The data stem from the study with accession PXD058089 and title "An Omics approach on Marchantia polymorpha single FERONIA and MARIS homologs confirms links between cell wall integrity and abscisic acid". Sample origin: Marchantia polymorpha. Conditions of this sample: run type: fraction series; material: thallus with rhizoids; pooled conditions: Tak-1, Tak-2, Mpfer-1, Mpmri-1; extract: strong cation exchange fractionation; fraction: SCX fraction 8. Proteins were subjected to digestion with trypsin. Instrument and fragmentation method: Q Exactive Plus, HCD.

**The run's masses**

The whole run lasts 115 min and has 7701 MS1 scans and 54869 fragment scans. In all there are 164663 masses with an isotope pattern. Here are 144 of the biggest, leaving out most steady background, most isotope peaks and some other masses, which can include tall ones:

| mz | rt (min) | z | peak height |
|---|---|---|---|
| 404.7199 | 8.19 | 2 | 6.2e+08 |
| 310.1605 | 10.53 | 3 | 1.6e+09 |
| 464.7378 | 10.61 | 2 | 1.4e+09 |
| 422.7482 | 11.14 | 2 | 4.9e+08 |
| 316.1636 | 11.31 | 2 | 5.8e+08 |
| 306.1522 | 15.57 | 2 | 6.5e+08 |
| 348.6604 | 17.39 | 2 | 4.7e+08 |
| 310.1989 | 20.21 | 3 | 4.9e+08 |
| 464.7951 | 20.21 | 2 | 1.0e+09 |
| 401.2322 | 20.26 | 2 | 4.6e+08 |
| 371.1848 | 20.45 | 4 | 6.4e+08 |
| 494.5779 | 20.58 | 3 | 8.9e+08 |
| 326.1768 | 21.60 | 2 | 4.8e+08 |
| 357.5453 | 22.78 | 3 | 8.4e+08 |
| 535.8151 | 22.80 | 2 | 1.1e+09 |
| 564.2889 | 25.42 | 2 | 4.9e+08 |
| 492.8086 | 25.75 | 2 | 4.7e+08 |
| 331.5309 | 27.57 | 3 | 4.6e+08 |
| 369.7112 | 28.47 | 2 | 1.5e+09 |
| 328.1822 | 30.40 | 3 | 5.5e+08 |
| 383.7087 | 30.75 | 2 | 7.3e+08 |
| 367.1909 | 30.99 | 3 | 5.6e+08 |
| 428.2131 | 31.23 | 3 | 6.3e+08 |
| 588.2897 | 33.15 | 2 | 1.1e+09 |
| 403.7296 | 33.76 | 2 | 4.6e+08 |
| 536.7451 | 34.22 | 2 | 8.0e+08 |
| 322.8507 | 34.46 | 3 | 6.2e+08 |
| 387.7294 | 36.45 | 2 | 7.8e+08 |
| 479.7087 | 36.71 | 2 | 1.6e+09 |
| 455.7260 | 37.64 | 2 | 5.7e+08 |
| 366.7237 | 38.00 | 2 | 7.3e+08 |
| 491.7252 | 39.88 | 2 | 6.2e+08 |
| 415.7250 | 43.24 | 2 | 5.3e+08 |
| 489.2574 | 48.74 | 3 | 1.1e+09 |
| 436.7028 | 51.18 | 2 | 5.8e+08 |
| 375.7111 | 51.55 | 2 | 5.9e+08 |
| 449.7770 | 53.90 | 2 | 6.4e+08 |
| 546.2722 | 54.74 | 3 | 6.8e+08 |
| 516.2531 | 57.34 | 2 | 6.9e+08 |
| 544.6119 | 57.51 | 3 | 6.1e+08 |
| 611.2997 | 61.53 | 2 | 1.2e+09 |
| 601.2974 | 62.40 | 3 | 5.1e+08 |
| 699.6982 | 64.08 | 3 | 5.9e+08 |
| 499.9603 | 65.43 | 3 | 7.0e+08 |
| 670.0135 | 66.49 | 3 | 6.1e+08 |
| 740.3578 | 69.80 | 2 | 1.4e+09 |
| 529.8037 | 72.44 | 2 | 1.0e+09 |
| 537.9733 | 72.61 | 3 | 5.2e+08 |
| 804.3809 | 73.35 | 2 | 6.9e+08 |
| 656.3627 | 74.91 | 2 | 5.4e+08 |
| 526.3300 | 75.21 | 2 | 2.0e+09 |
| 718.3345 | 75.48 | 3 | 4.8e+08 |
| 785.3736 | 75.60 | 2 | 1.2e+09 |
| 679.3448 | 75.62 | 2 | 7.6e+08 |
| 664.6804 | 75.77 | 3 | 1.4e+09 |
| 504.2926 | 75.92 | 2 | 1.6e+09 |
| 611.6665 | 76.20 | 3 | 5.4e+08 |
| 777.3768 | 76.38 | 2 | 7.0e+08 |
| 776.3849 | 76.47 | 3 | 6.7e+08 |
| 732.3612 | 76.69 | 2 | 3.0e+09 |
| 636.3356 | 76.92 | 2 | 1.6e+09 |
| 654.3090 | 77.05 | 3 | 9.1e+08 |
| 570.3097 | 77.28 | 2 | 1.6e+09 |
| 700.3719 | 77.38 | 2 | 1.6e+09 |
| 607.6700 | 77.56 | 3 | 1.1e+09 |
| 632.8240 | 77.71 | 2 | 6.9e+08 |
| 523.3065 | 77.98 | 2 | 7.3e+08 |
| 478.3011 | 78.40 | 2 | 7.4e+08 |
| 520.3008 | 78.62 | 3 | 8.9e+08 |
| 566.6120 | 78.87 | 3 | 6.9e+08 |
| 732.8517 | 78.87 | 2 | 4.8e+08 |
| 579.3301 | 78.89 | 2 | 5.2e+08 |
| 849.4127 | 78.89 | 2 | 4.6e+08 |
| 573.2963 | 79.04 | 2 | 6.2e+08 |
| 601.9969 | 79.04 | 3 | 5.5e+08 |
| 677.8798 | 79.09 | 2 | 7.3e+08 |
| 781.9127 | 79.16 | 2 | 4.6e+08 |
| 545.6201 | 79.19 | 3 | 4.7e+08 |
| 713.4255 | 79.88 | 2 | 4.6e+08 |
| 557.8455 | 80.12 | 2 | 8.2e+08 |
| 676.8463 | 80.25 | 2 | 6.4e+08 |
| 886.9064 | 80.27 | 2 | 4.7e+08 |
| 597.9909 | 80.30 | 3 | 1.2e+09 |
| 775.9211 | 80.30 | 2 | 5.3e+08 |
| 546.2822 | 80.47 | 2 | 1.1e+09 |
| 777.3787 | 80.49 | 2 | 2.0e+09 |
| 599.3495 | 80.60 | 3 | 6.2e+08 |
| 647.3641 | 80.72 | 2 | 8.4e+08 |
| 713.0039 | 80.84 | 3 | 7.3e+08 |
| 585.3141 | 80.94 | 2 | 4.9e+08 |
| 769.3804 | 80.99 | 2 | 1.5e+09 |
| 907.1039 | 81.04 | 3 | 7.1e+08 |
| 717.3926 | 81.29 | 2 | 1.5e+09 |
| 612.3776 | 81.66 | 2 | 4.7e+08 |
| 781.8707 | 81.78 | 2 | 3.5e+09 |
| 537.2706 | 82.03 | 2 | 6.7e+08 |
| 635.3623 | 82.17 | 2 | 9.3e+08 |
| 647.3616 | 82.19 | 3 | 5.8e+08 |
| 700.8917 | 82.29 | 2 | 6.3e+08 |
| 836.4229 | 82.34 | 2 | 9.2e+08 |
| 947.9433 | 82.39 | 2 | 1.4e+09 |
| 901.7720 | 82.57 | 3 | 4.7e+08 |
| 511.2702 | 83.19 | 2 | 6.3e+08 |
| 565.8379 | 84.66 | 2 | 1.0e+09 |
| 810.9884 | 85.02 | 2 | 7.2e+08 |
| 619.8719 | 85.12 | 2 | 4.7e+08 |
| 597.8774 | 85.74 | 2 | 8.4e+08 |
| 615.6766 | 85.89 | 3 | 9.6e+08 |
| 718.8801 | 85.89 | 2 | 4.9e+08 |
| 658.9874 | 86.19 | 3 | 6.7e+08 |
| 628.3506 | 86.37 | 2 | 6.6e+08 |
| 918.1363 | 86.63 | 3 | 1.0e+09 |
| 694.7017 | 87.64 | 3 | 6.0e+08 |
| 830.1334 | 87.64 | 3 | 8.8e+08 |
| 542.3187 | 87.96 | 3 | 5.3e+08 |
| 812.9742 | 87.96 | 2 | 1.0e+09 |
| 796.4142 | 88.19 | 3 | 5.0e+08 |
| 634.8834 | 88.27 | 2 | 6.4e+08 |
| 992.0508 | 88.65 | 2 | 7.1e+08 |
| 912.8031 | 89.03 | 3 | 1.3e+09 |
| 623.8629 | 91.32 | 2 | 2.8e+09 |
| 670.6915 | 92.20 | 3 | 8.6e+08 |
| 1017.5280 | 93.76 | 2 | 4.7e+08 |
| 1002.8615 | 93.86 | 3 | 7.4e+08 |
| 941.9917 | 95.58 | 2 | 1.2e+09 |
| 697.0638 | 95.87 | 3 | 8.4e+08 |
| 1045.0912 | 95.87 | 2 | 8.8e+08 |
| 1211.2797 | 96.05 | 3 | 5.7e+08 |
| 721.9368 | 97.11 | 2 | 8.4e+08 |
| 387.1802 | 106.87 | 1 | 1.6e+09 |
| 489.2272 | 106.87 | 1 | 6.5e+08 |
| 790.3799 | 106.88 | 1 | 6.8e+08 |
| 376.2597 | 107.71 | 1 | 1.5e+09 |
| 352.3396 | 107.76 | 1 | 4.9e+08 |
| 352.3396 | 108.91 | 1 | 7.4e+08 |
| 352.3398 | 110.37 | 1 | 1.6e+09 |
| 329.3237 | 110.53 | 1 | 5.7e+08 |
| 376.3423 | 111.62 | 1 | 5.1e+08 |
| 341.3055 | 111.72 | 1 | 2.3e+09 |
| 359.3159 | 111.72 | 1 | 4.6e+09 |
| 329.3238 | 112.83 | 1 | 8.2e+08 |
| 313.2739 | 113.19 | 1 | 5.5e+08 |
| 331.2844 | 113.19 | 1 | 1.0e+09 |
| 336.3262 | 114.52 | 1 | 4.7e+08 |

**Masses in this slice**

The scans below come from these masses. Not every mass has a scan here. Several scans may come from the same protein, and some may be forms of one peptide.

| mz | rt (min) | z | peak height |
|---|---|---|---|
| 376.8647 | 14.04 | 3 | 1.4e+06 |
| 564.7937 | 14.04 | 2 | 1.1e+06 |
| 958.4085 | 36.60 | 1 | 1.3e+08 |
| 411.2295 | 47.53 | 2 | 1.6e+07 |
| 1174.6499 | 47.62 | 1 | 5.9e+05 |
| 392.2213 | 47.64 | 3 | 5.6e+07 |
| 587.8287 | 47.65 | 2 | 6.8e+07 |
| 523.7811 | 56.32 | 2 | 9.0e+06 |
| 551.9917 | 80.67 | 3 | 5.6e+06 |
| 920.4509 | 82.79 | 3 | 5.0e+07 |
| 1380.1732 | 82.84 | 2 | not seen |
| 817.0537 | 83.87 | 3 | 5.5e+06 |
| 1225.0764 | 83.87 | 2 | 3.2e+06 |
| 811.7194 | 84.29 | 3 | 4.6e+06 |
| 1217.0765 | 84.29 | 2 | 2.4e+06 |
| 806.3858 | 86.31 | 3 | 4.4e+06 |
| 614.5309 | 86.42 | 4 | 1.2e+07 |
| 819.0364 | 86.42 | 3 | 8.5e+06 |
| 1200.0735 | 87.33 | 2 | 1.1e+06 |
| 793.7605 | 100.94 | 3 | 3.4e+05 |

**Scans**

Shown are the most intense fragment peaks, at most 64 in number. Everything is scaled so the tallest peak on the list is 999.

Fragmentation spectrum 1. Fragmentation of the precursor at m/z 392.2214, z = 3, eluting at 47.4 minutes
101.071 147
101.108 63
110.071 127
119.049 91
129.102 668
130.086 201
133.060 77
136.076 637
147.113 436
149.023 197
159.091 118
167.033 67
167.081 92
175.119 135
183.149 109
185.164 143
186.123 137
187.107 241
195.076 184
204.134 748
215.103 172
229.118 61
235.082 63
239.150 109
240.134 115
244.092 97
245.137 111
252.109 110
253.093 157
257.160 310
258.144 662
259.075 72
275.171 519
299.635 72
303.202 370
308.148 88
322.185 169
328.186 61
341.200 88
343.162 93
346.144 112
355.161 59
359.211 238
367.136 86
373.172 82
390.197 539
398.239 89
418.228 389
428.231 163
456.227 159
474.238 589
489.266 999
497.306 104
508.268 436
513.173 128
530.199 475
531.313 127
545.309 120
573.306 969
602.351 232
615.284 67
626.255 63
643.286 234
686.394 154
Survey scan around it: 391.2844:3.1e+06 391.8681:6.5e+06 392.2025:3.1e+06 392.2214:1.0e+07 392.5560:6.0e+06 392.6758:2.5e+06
Annotation:
ion	m/z
Imm-Q	101.071
a1	101.108
y1-H2O	129.102
y1-NH3	130.086
y1	147.113
internal VD-CO	187.107
internal VD	215.103
internal DQ	244.092
y4²⁺	245.137
y2-H2O	257.160
y2-NH3	258.144
y2	275.171
internal DVL	328.186
b3-H2O	341.200
internal VDQ	343.162
internal MVD	346.144
b3	359.211
y3-NH3	373.172
y3	390.197
b4-H2O	456.227
b4	474.238
y4	489.266
a5	545.309
b5	573.306
y5	602.351
b6	686.394
Top hit: KMVDVLVDQK, probability 0.99
From: Fructose-bisphosphate aldolase (AXG93_4542s1060, A0A176W271)
Probable co-eluting peptide: YNHDILDVGK, 3+, precursor 391.87. Ions: y2 204.134, y3 303.202, y4 418.228, b4 530.199, y5 531.313, b5 643.286

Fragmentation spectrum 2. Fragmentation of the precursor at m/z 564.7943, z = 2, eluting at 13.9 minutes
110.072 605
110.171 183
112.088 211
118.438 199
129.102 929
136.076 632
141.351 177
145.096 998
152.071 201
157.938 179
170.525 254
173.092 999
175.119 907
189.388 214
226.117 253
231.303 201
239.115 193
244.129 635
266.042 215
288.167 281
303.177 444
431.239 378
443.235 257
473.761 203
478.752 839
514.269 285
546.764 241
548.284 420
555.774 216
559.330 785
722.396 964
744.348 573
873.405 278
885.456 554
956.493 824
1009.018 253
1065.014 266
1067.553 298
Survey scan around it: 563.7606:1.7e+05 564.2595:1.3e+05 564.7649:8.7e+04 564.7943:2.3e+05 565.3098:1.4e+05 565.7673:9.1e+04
Annotation:
ion	m/z
Imm-R-NH3	112.088
Imm-Y	136.076
a2	145.096
b2	173.092
y1	175.119
b3-H2O	226.117
b3	244.129
y3	303.177
y4	431.239
y7²⁺	443.235
y8²⁺	478.752
y9²⁺	514.269
y5	559.330
y6	722.396
y7	885.456
y8	956.493
Top hit: TAAYYKQGAR, probability 0.99
From: Fructose-bisphosphate aldolase (AXG93_4542s1060, A0A176W271)

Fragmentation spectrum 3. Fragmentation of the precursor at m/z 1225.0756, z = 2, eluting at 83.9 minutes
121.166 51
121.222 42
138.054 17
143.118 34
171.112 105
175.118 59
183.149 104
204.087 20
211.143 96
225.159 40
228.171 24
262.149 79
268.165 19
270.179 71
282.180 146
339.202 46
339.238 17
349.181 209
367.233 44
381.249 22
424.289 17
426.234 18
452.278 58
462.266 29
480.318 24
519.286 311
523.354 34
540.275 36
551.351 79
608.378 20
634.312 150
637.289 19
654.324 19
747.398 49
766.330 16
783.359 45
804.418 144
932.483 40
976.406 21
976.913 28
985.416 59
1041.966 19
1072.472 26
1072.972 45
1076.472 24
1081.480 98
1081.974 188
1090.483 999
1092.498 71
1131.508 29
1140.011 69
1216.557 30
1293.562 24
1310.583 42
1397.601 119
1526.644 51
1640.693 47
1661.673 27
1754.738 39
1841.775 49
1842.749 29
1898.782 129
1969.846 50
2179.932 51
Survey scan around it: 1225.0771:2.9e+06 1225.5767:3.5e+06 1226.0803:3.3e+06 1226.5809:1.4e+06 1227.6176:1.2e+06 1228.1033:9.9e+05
Annotation:
ion	m/z
a2	143.118
b2	171.112
y1	175.118
internal PL-CO	183.149
internal PL	211.143
y2	262.149
b3	270.179
internal PLA	282.180
internal PLAG	339.202
a4	339.238
y3	349.181
b4	367.233
internal VPLA	381.249
internal PLAGS	426.234
y4	462.266
b5	480.318
y5	519.286
a6	523.354
internal PLAGSN	540.275
b6	551.351
b7	608.378
y6	634.312
y7	747.398
y8	804.418
y9	932.483
y18-H2O²⁺	976.406
y18-NH3²⁺	976.913
y18²⁺	985.416
y19²⁺	1041.966
y20-H2O²⁺	1081.480
y20-NH3²⁺	1081.974
y20²⁺	1090.483
y10	1092.498
y21-NH3²⁺	1131.508
y21²⁺	1140.011
precursor-NH3²⁺	1216.557
y11-NH3	1293.562
y11	1310.583
y12	1397.601
y13	1526.644
y14	1640.693
y15	1754.738
y16	1841.775
y17	1898.782
y18	1969.846
y20	2179.932
Top hit: GLVPLAGSNNESW(+31.99)C(+57.02)QGLDGLSSR, probability 0.90
From: Fructose-bisphosphate aldolase (AXG93_4542s1060, A0A176W271)

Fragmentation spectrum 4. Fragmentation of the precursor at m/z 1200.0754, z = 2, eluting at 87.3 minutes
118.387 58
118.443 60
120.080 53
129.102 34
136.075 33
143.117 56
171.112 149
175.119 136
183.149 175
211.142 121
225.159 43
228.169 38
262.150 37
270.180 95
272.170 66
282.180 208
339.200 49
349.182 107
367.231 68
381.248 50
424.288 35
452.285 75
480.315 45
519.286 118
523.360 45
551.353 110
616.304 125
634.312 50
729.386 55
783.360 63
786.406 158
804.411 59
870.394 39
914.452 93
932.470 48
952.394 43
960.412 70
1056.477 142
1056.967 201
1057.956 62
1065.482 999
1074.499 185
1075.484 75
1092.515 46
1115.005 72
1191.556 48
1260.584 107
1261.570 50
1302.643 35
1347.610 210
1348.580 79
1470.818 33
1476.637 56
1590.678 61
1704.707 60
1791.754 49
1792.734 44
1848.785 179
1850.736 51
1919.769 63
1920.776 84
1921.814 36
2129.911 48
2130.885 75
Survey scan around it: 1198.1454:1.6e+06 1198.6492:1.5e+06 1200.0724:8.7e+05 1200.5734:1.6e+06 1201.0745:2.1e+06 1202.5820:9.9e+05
Annotation: none
Top hit: none found

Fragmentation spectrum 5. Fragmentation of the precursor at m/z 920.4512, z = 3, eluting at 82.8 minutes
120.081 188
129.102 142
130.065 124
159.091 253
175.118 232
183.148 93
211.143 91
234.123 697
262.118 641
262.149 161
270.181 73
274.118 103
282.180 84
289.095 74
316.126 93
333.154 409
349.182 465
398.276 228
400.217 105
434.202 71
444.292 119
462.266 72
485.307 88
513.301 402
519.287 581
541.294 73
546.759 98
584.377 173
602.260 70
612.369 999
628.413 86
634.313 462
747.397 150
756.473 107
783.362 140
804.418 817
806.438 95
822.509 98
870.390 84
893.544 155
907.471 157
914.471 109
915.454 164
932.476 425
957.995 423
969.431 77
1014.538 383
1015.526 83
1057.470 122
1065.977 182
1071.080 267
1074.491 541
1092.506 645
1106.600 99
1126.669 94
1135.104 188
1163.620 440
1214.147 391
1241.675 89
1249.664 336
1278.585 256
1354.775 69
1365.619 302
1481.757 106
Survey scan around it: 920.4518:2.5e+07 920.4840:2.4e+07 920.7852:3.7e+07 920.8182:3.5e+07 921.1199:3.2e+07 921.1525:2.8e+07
Compared with scan 3, the neutral mass is about 310.20 Da heavier. Shared peaks include scan 3's y3, y4, y5, y6, y7, y8, y9 and y10.
Annotation:
ion	m/z
Imm-W	159.091
y1	175.118
internal PL-CO	183.148
internal PL	211.143
y2	262.149
internal GLV	270.181
internal SW	274.118
internal PLA	282.180
internal C(+57.02)Q	289.095
internal SNN	316.126
y3	349.182
internal KGLV	398.276
b4	400.217
y4	462.266
a5	485.307
b5	513.301
y5	519.287
y10²⁺	546.759
a6	584.377
b6	612.369
y6	634.313
y7	747.397
y8	804.418
b8	822.509
b9	893.544
y9-H2O	914.471
y9-NH3	915.454
y9	932.476
y20-NH3²⁺	1065.977
y20²⁺	1074.491
y10	1092.506
y11	1278.585
y12	1365.619
b15	1481.757
Top hit: VDKGLVPLAGSNNESWC(+57.02)QGLDGLSSR, probability 0.99
From: Fructose-bisphosphate aldolase (AXG93_4542s1060, A0A176W271)
Probable co-eluting peptide: NFATGGALLTSDQELDQNKQALGLVR, 3+, precursor 920.48. Ions: b2 262.118, b3 333.154, b4 434.202, y4 444.292, y6 628.413, y7 756.473, y10 1126.669, y12 1354.775

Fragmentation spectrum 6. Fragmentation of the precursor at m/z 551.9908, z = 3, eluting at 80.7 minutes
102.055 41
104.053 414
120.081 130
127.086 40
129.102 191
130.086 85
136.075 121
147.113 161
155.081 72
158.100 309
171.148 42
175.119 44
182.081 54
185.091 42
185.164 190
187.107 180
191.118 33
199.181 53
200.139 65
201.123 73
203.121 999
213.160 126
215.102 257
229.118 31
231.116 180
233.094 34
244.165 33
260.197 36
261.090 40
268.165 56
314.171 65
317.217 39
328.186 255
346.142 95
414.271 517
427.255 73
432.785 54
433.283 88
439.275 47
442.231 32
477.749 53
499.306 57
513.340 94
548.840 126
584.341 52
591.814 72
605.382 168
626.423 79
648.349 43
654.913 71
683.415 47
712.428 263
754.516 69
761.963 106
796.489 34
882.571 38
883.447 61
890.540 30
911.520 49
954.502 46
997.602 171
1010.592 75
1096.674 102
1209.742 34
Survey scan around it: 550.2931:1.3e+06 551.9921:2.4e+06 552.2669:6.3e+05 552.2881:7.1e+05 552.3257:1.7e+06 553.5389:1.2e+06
Annotation:
ion	m/z
Imm-M	104.053
internal PG-CO	127.086
y1-H2O	129.102
y1-NH3	130.086
y1	147.113
internal PG	155.081
internal VL-CO	185.164
internal VD-CO	187.107
a2	203.121
internal VL	213.160
internal VD	215.102
b2	231.116
y2	260.197
internal PGI	268.165
internal VDV	314.171
y3	317.217
internal DVL	328.186
b3	346.142
y4	414.271
internal VDVL	427.255
y8-NH3²⁺	433.283
y9²⁺	499.306
y5	513.340
y10²⁺	548.840
y11²⁺	605.382
y6	626.423
y12²⁺	654.913
y13²⁺	712.428
y7	754.516
y14²⁺	761.963
y8	882.571
y9	997.602
y10	1096.674
Top hit: MVDVLVDQKIVPGIK, probability 0.99
From: Fructose-bisphosphate aldolase (AXG93_4542s1060, A0A176W271)

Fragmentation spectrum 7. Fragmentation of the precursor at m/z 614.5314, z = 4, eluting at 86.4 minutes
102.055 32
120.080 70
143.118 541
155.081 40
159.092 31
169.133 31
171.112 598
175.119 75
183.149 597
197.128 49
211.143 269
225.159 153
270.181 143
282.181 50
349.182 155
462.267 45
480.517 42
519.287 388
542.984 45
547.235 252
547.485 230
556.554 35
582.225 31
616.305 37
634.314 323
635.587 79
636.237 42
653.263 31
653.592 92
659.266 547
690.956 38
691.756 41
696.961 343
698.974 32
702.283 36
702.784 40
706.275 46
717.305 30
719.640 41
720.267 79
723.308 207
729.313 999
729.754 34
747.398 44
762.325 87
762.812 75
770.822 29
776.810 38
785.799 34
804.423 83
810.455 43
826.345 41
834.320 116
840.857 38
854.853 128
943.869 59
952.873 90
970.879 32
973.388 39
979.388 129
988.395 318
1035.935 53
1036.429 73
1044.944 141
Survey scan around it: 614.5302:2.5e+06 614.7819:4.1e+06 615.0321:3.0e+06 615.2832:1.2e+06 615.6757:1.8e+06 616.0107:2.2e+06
Against scan 3, this peptide measures about 5.96 Da heavier. Recurring here: scan 3's b3, y1, y3, y4, y5, y6, y7 and y8. Moved by the same mass, divided by the ion's charge: scan 3's y18²⁺ to 988.395, y19²⁺ to 1044.944.
Annotation:
ion	m/z
a2	143.118
Imm-W	159.092
b2	171.112
y1	175.119
b3	270.181
internal PLA	282.181
y3	349.182
y4	462.267
y5	519.287
y20⁴⁺	547.235
y20⁴⁺ 13C	547.485
y6-H2O	616.305
y6	634.314
y7	747.398
y8	804.423
y17-H2O²⁺	943.869
y17²⁺	952.873
y18-H2O²⁺	979.388
y18²⁺	988.395
y19-H2O²⁺	1035.935
y19-NH3²⁺	1036.429
y19²⁺	1044.944
Top hit: GLVPLAGSNNESWC(+57.02)QGLDGLSSR, carrying a potassium ion in place of a proton (+37.956 Da) at an undetermined site, probability 0.90
From: Fructose-bisphosphate aldolase (AXG93_4542s1060, A0A176W271)

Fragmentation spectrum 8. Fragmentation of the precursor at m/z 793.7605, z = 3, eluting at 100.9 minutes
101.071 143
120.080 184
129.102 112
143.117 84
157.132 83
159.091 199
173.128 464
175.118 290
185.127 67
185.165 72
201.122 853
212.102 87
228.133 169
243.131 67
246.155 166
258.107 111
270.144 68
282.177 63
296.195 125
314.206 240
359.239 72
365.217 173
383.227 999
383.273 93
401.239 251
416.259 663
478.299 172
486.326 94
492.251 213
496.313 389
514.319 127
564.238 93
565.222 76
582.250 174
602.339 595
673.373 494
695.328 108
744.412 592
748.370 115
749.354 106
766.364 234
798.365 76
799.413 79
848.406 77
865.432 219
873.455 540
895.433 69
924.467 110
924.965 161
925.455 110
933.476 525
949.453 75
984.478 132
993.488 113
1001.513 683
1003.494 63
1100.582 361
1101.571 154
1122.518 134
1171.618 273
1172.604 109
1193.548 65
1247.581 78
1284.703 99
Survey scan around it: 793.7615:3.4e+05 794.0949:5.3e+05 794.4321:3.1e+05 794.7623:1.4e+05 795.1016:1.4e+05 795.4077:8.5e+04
Annotation:
ion	m/z
Imm-Q	101.071
internal LA-CO	157.132
Imm-W	159.091
a2	173.128
y1	175.118
internal LA	185.127
b2	201.122
internal PN	212.102
internal VQ	228.133
internal EL	243.131
y2	246.155
internal QE	258.107
b3-H2O	296.195
b3	314.206
y3	359.239
b4-H2O	383.227
b4	401.239
y4	416.259
a5	486.326
y9-H2O²⁺	492.251
b5-H2O	496.313
b5	514.319
internal PNGPSE	582.250
y5	602.339
y6	673.373
y7	744.412
y15²⁺	799.413
y8	873.455
y18-H2O²⁺	924.467
y18-NH3²⁺	924.965
y18²⁺	933.476
y9-NH3	984.478
y9	1001.513
y10	1100.582
y11	1171.618
y12	1284.703
Top hit: TVISIPNGPSELAVQEAAWGLAR, probability 0.99
From: Fructose-bisphosphate aldolase (AXG93_4542s1060, A0A176W271)

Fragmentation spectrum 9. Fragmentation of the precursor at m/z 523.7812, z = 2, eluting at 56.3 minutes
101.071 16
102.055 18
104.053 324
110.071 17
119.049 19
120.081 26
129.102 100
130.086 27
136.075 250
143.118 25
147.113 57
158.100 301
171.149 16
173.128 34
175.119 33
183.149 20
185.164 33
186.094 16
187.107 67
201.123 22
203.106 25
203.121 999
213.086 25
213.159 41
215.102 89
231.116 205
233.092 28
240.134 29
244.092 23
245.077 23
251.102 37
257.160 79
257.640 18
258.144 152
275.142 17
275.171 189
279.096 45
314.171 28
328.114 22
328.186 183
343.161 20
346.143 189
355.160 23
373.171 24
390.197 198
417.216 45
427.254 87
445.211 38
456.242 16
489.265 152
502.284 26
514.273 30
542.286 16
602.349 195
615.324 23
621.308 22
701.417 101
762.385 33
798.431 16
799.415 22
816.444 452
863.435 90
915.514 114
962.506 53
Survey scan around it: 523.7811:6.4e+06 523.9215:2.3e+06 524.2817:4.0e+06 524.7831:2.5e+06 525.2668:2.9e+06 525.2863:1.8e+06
Compared with scan 1, this peptide measures about 128.09 Da lighter. Recurring here: that scan's y1, y2, y3, y4 and y5. Moved by the same mass: that scan's b3 to 231.116 (b2 here), b4 to 346.143 (b3 here), b5 to 445.211 (b4 here).
Annotation:
ion	m/z
Imm-Q	101.071
Imm-M	104.053
y1-H2O	129.102
y1-NH3	130.086
y1	147.113
internal VL-CO	185.164
internal VD-CO	187.107
a2	203.121
internal VL	213.159
internal VD	215.102
b2	231.116
internal DQ	244.092
y2-H2O	257.160
y2-NH3	258.144
y2	275.171
internal VDV	314.171
internal DVL	328.186
internal VDQ	343.161
b3	346.143
y3-NH3	373.171
y3	390.197
a4	417.216
internal VDVL	427.254
b4	445.211
internal LVDQ	456.242
y4	489.265
y5	602.349
y6	701.417
y7-H2O	798.431
y7-NH3	799.415
y7	816.444
y8	915.514
Top hit: MVDVLVDQK, probability 0.99
From: Fructose-bisphosphate aldolase (AXG93_4542s1060, A0A176W271)

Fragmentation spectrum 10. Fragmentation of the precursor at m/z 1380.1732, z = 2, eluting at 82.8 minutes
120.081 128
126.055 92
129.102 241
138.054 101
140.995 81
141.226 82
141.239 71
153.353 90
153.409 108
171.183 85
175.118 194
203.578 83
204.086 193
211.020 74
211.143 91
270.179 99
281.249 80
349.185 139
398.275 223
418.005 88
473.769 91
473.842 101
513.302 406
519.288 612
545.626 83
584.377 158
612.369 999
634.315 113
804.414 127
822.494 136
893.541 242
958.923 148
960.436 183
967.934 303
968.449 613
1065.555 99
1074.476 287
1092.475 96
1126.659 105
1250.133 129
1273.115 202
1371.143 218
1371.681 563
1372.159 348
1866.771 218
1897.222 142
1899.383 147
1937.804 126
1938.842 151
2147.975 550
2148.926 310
The same neutral mass as scan 5, in a different charge state and at about the same time. Shared peaks include that scan's b8, b9, y1, y3, y5, y6, y8 and y20²⁺.
Annotation:
ion	m/z
y1	175.118
internal PL	211.143
internal GLV	270.179
y3	349.185
internal KGLV	398.275
b5	513.302
y5	519.288
a6	584.377
b6	612.369
y6	634.315
y8	804.414
b8	822.494
b9	893.541
y18-H2O²⁺	960.436
y20²⁺	1074.476
y24²⁺	1273.115
precursor-H2O²⁺	1371.143
precursor-NH3²⁺	1371.681
y17	1866.771
y18	1937.804
y20	2147.975
Top hit: VDKGLVPLAGSNNESWC(+57.02)QGLDGLSSR, probability 0.90
From: Fructose-bisphosphate aldolase (AXG93_4542s1060, A0A176W271)

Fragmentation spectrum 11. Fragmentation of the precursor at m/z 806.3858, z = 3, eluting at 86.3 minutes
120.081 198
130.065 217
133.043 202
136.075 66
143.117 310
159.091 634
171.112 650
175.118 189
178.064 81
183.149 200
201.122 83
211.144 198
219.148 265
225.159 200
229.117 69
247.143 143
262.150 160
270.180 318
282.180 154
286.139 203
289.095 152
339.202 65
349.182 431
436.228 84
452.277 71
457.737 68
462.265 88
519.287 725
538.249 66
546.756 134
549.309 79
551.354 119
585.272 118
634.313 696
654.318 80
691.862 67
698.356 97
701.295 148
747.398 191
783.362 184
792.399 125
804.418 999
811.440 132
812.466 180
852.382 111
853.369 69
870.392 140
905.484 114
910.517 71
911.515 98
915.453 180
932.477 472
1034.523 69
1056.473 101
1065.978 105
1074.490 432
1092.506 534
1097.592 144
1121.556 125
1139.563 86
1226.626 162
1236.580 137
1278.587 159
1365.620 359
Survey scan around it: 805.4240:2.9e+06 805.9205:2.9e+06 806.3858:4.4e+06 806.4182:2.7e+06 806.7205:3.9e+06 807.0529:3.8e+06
Compared with scan 3, the neutral mass is about 32.00 Da lighter. Shared peaks include scan 3's y3, y4, y5, y6, y7, y8, y9 and y10. Shifted by that mass, divided by the ion's charge: that scan's y11 to 1278.587, y12 to 1365.620, y20²⁺ to 1074.490.
Annotation:
ion	m/z
Imm-C(cam)	133.043
a2	143.117
Imm-W	159.091
b2	171.112
y1	175.118
internal PL-CO	183.149
internal LS	201.122
internal PL	211.144
internal LD	229.117
y2	262.150
b3	270.180
internal PLA	282.180
internal GLD	286.139
internal C(+57.02)Q	289.095
internal PLAG	339.202
y3	349.182
y9-H2O²⁺	457.737
y4	462.265
y5	519.287
y10-NH3²⁺	538.249
y10²⁺	546.756
b6	551.354
y6	634.313
y7	747.398
y8	804.418
y15-NH3²⁺	853.369
b10-H2O	905.484
y9-NH3	915.453
y9	932.477
b11-H2O	1034.523
y20-NH3²⁺	1065.978
y20²⁺	1074.490
y10	1092.506
b12-H2O	1121.556
b12	1139.563
y11	1278.587
y12	1365.620
Top hit: GLVPLAGSNNESWC(+57.02)QGLDGLSSR, probability 0.99
From: Fructose-bisphosphate aldolase (AXG93_4542s1060, A0A176W271)

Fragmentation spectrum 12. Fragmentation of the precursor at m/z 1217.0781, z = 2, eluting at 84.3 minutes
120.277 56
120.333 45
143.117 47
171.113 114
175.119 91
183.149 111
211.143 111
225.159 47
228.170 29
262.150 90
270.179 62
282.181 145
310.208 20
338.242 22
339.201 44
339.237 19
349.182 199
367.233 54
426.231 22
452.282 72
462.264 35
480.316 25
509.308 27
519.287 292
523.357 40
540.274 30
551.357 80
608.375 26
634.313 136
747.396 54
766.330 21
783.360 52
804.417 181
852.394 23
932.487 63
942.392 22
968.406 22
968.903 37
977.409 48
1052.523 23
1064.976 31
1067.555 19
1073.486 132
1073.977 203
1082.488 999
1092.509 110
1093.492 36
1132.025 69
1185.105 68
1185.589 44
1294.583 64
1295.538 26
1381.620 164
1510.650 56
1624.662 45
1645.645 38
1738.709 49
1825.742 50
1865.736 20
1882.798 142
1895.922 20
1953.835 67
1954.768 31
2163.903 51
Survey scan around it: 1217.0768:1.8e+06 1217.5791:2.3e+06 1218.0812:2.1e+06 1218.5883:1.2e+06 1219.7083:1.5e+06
Relative to scan 11, this peptide measures about 16.01 Da heavier. Recurring here: scan 11's y3, y4, y5, y6, y7, y8, y9 and y10. Moved by the same mass, divided by the ion's charge: scan 11's y11 to 1294.583, y12 to 1381.620, y20²⁺ to 1082.488.
Annotation:
ion	m/z
a2	143.117
b2	171.113
y1	175.119
internal PL-CO	183.149
internal PL	211.143
y2	262.150
b3	270.179
internal PLA	282.181
internal PLAG	339.201
a4	339.237
y3	349.182
b4	367.233
internal PLAGS	426.231
y4	462.264
b5	480.316
y5	519.287
a6	523.357
internal PLAGSN	540.274
b6	551.357
b7	608.375
y6	634.313
y7	747.396
y8	804.417
y9	932.487
y18-H2O²⁺	968.406
y18-NH3²⁺	968.903
y18²⁺	977.409
b11	1052.523
y20-H2O²⁺	1073.486
y20-NH3²⁺	1073.977
y20²⁺	1082.488
y10	1092.509
y21²⁺	1132.025
y11	1294.583
y12	1381.620
y13	1510.650
y17	1882.798
y18	1953.835
Top hit: GLVPLAGSNNESW(+15.99)C(+57.02)QGLDGLSSR, probability 0.90
From: Fructose-bisphosphate aldolase (AXG93_4542s1060, A0A176W271)

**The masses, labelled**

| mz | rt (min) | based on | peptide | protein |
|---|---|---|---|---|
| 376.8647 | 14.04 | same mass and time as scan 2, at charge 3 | TAAYYKQGAR | Fructose-bisphosphate aldolase (A0A176W271) |
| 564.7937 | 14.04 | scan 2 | TAAYYKQGAR | Fructose-bisphosphate aldolase (A0A176W271) |
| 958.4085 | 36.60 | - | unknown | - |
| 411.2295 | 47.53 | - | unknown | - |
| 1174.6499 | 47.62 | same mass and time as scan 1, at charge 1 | KMVDVLVDQK | Fructose-bisphosphate aldolase (A0A176W271) |
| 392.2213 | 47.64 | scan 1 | KMVDVLVDQK | Fructose-bisphosphate aldolase (A0A176W271) |
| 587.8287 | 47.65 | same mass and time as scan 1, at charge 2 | KMVDVLVDQK | Fructose-bisphosphate aldolase (A0A176W271) |
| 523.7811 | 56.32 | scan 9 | MVDVLVDQK | Fructose-bisphosphate aldolase (A0A176W271) |
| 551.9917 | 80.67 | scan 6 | MVDVLVDQKIVPGIK | Fructose-bisphosphate aldolase (A0A176W271) |
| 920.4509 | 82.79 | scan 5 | VDKGLVPLAGSNNESWC(+57.02)QGLDGLSSR | Fructose-bisphosphate aldolase (A0A176W271) |
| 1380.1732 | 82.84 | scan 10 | VDKGLVPLAGSNNESWC(+57.02)QGLDGLSSR | Fructose-bisphosphate aldolase (A0A176W271) |
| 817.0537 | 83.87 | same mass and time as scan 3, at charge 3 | GLVPLAGSNNESW(+31.99)C(+57.02)QGLDGLSSR | Fructose-bisphosphate aldolase (A0A176W271) |
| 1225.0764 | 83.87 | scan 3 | GLVPLAGSNNESW(+31.99)C(+57.02)QGLDGLSSR | Fructose-bisphosphate aldolase (A0A176W271) |
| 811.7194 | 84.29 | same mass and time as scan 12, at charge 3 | GLVPLAGSNNESW(+15.99)C(+57.02)QGLDGLSSR | Fructose-bisphosphate aldolase (A0A176W271) |
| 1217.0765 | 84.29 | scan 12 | GLVPLAGSNNESW(+15.99)C(+57.02)QGLDGLSSR | Fructose-bisphosphate aldolase (A0A176W271) |
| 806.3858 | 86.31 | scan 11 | GLVPLAGSNNESWC(+57.02)QGLDGLSSR | Fructose-bisphosphate aldolase (A0A176W271) |
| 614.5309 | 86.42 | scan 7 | GLVPLAGSNNESWC(+57.02)QGLDGLSSR + a potassium ion in place of a proton (+37.956 Da) (site open) | Fructose-bisphosphate aldolase (A0A176W271) |
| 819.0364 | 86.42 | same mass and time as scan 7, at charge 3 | GLVPLAGSNNESWC(+57.02)QGLDGLSSR and a potassium ion in place of a proton (+37.956 Da), position not fixed by the fragments | Fructose-bisphosphate aldolase (A0A176W271) |
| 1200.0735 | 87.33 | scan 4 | unknown | - |
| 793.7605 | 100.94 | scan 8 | TVISIPNGPSELAVQEAAWGLAR | Fructose-bisphosphate aldolase (A0A176W271) |

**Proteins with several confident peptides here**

- Scans 1, 2, 3, 5, 6, 7, 8, 9, 10, 11 and 12: 7 peptides of Fructose-bisphosphate aldolase (AXG93_4542s1060, A0A176W271). These scans cover residues 131-182 and 188-210 of its 398 residues.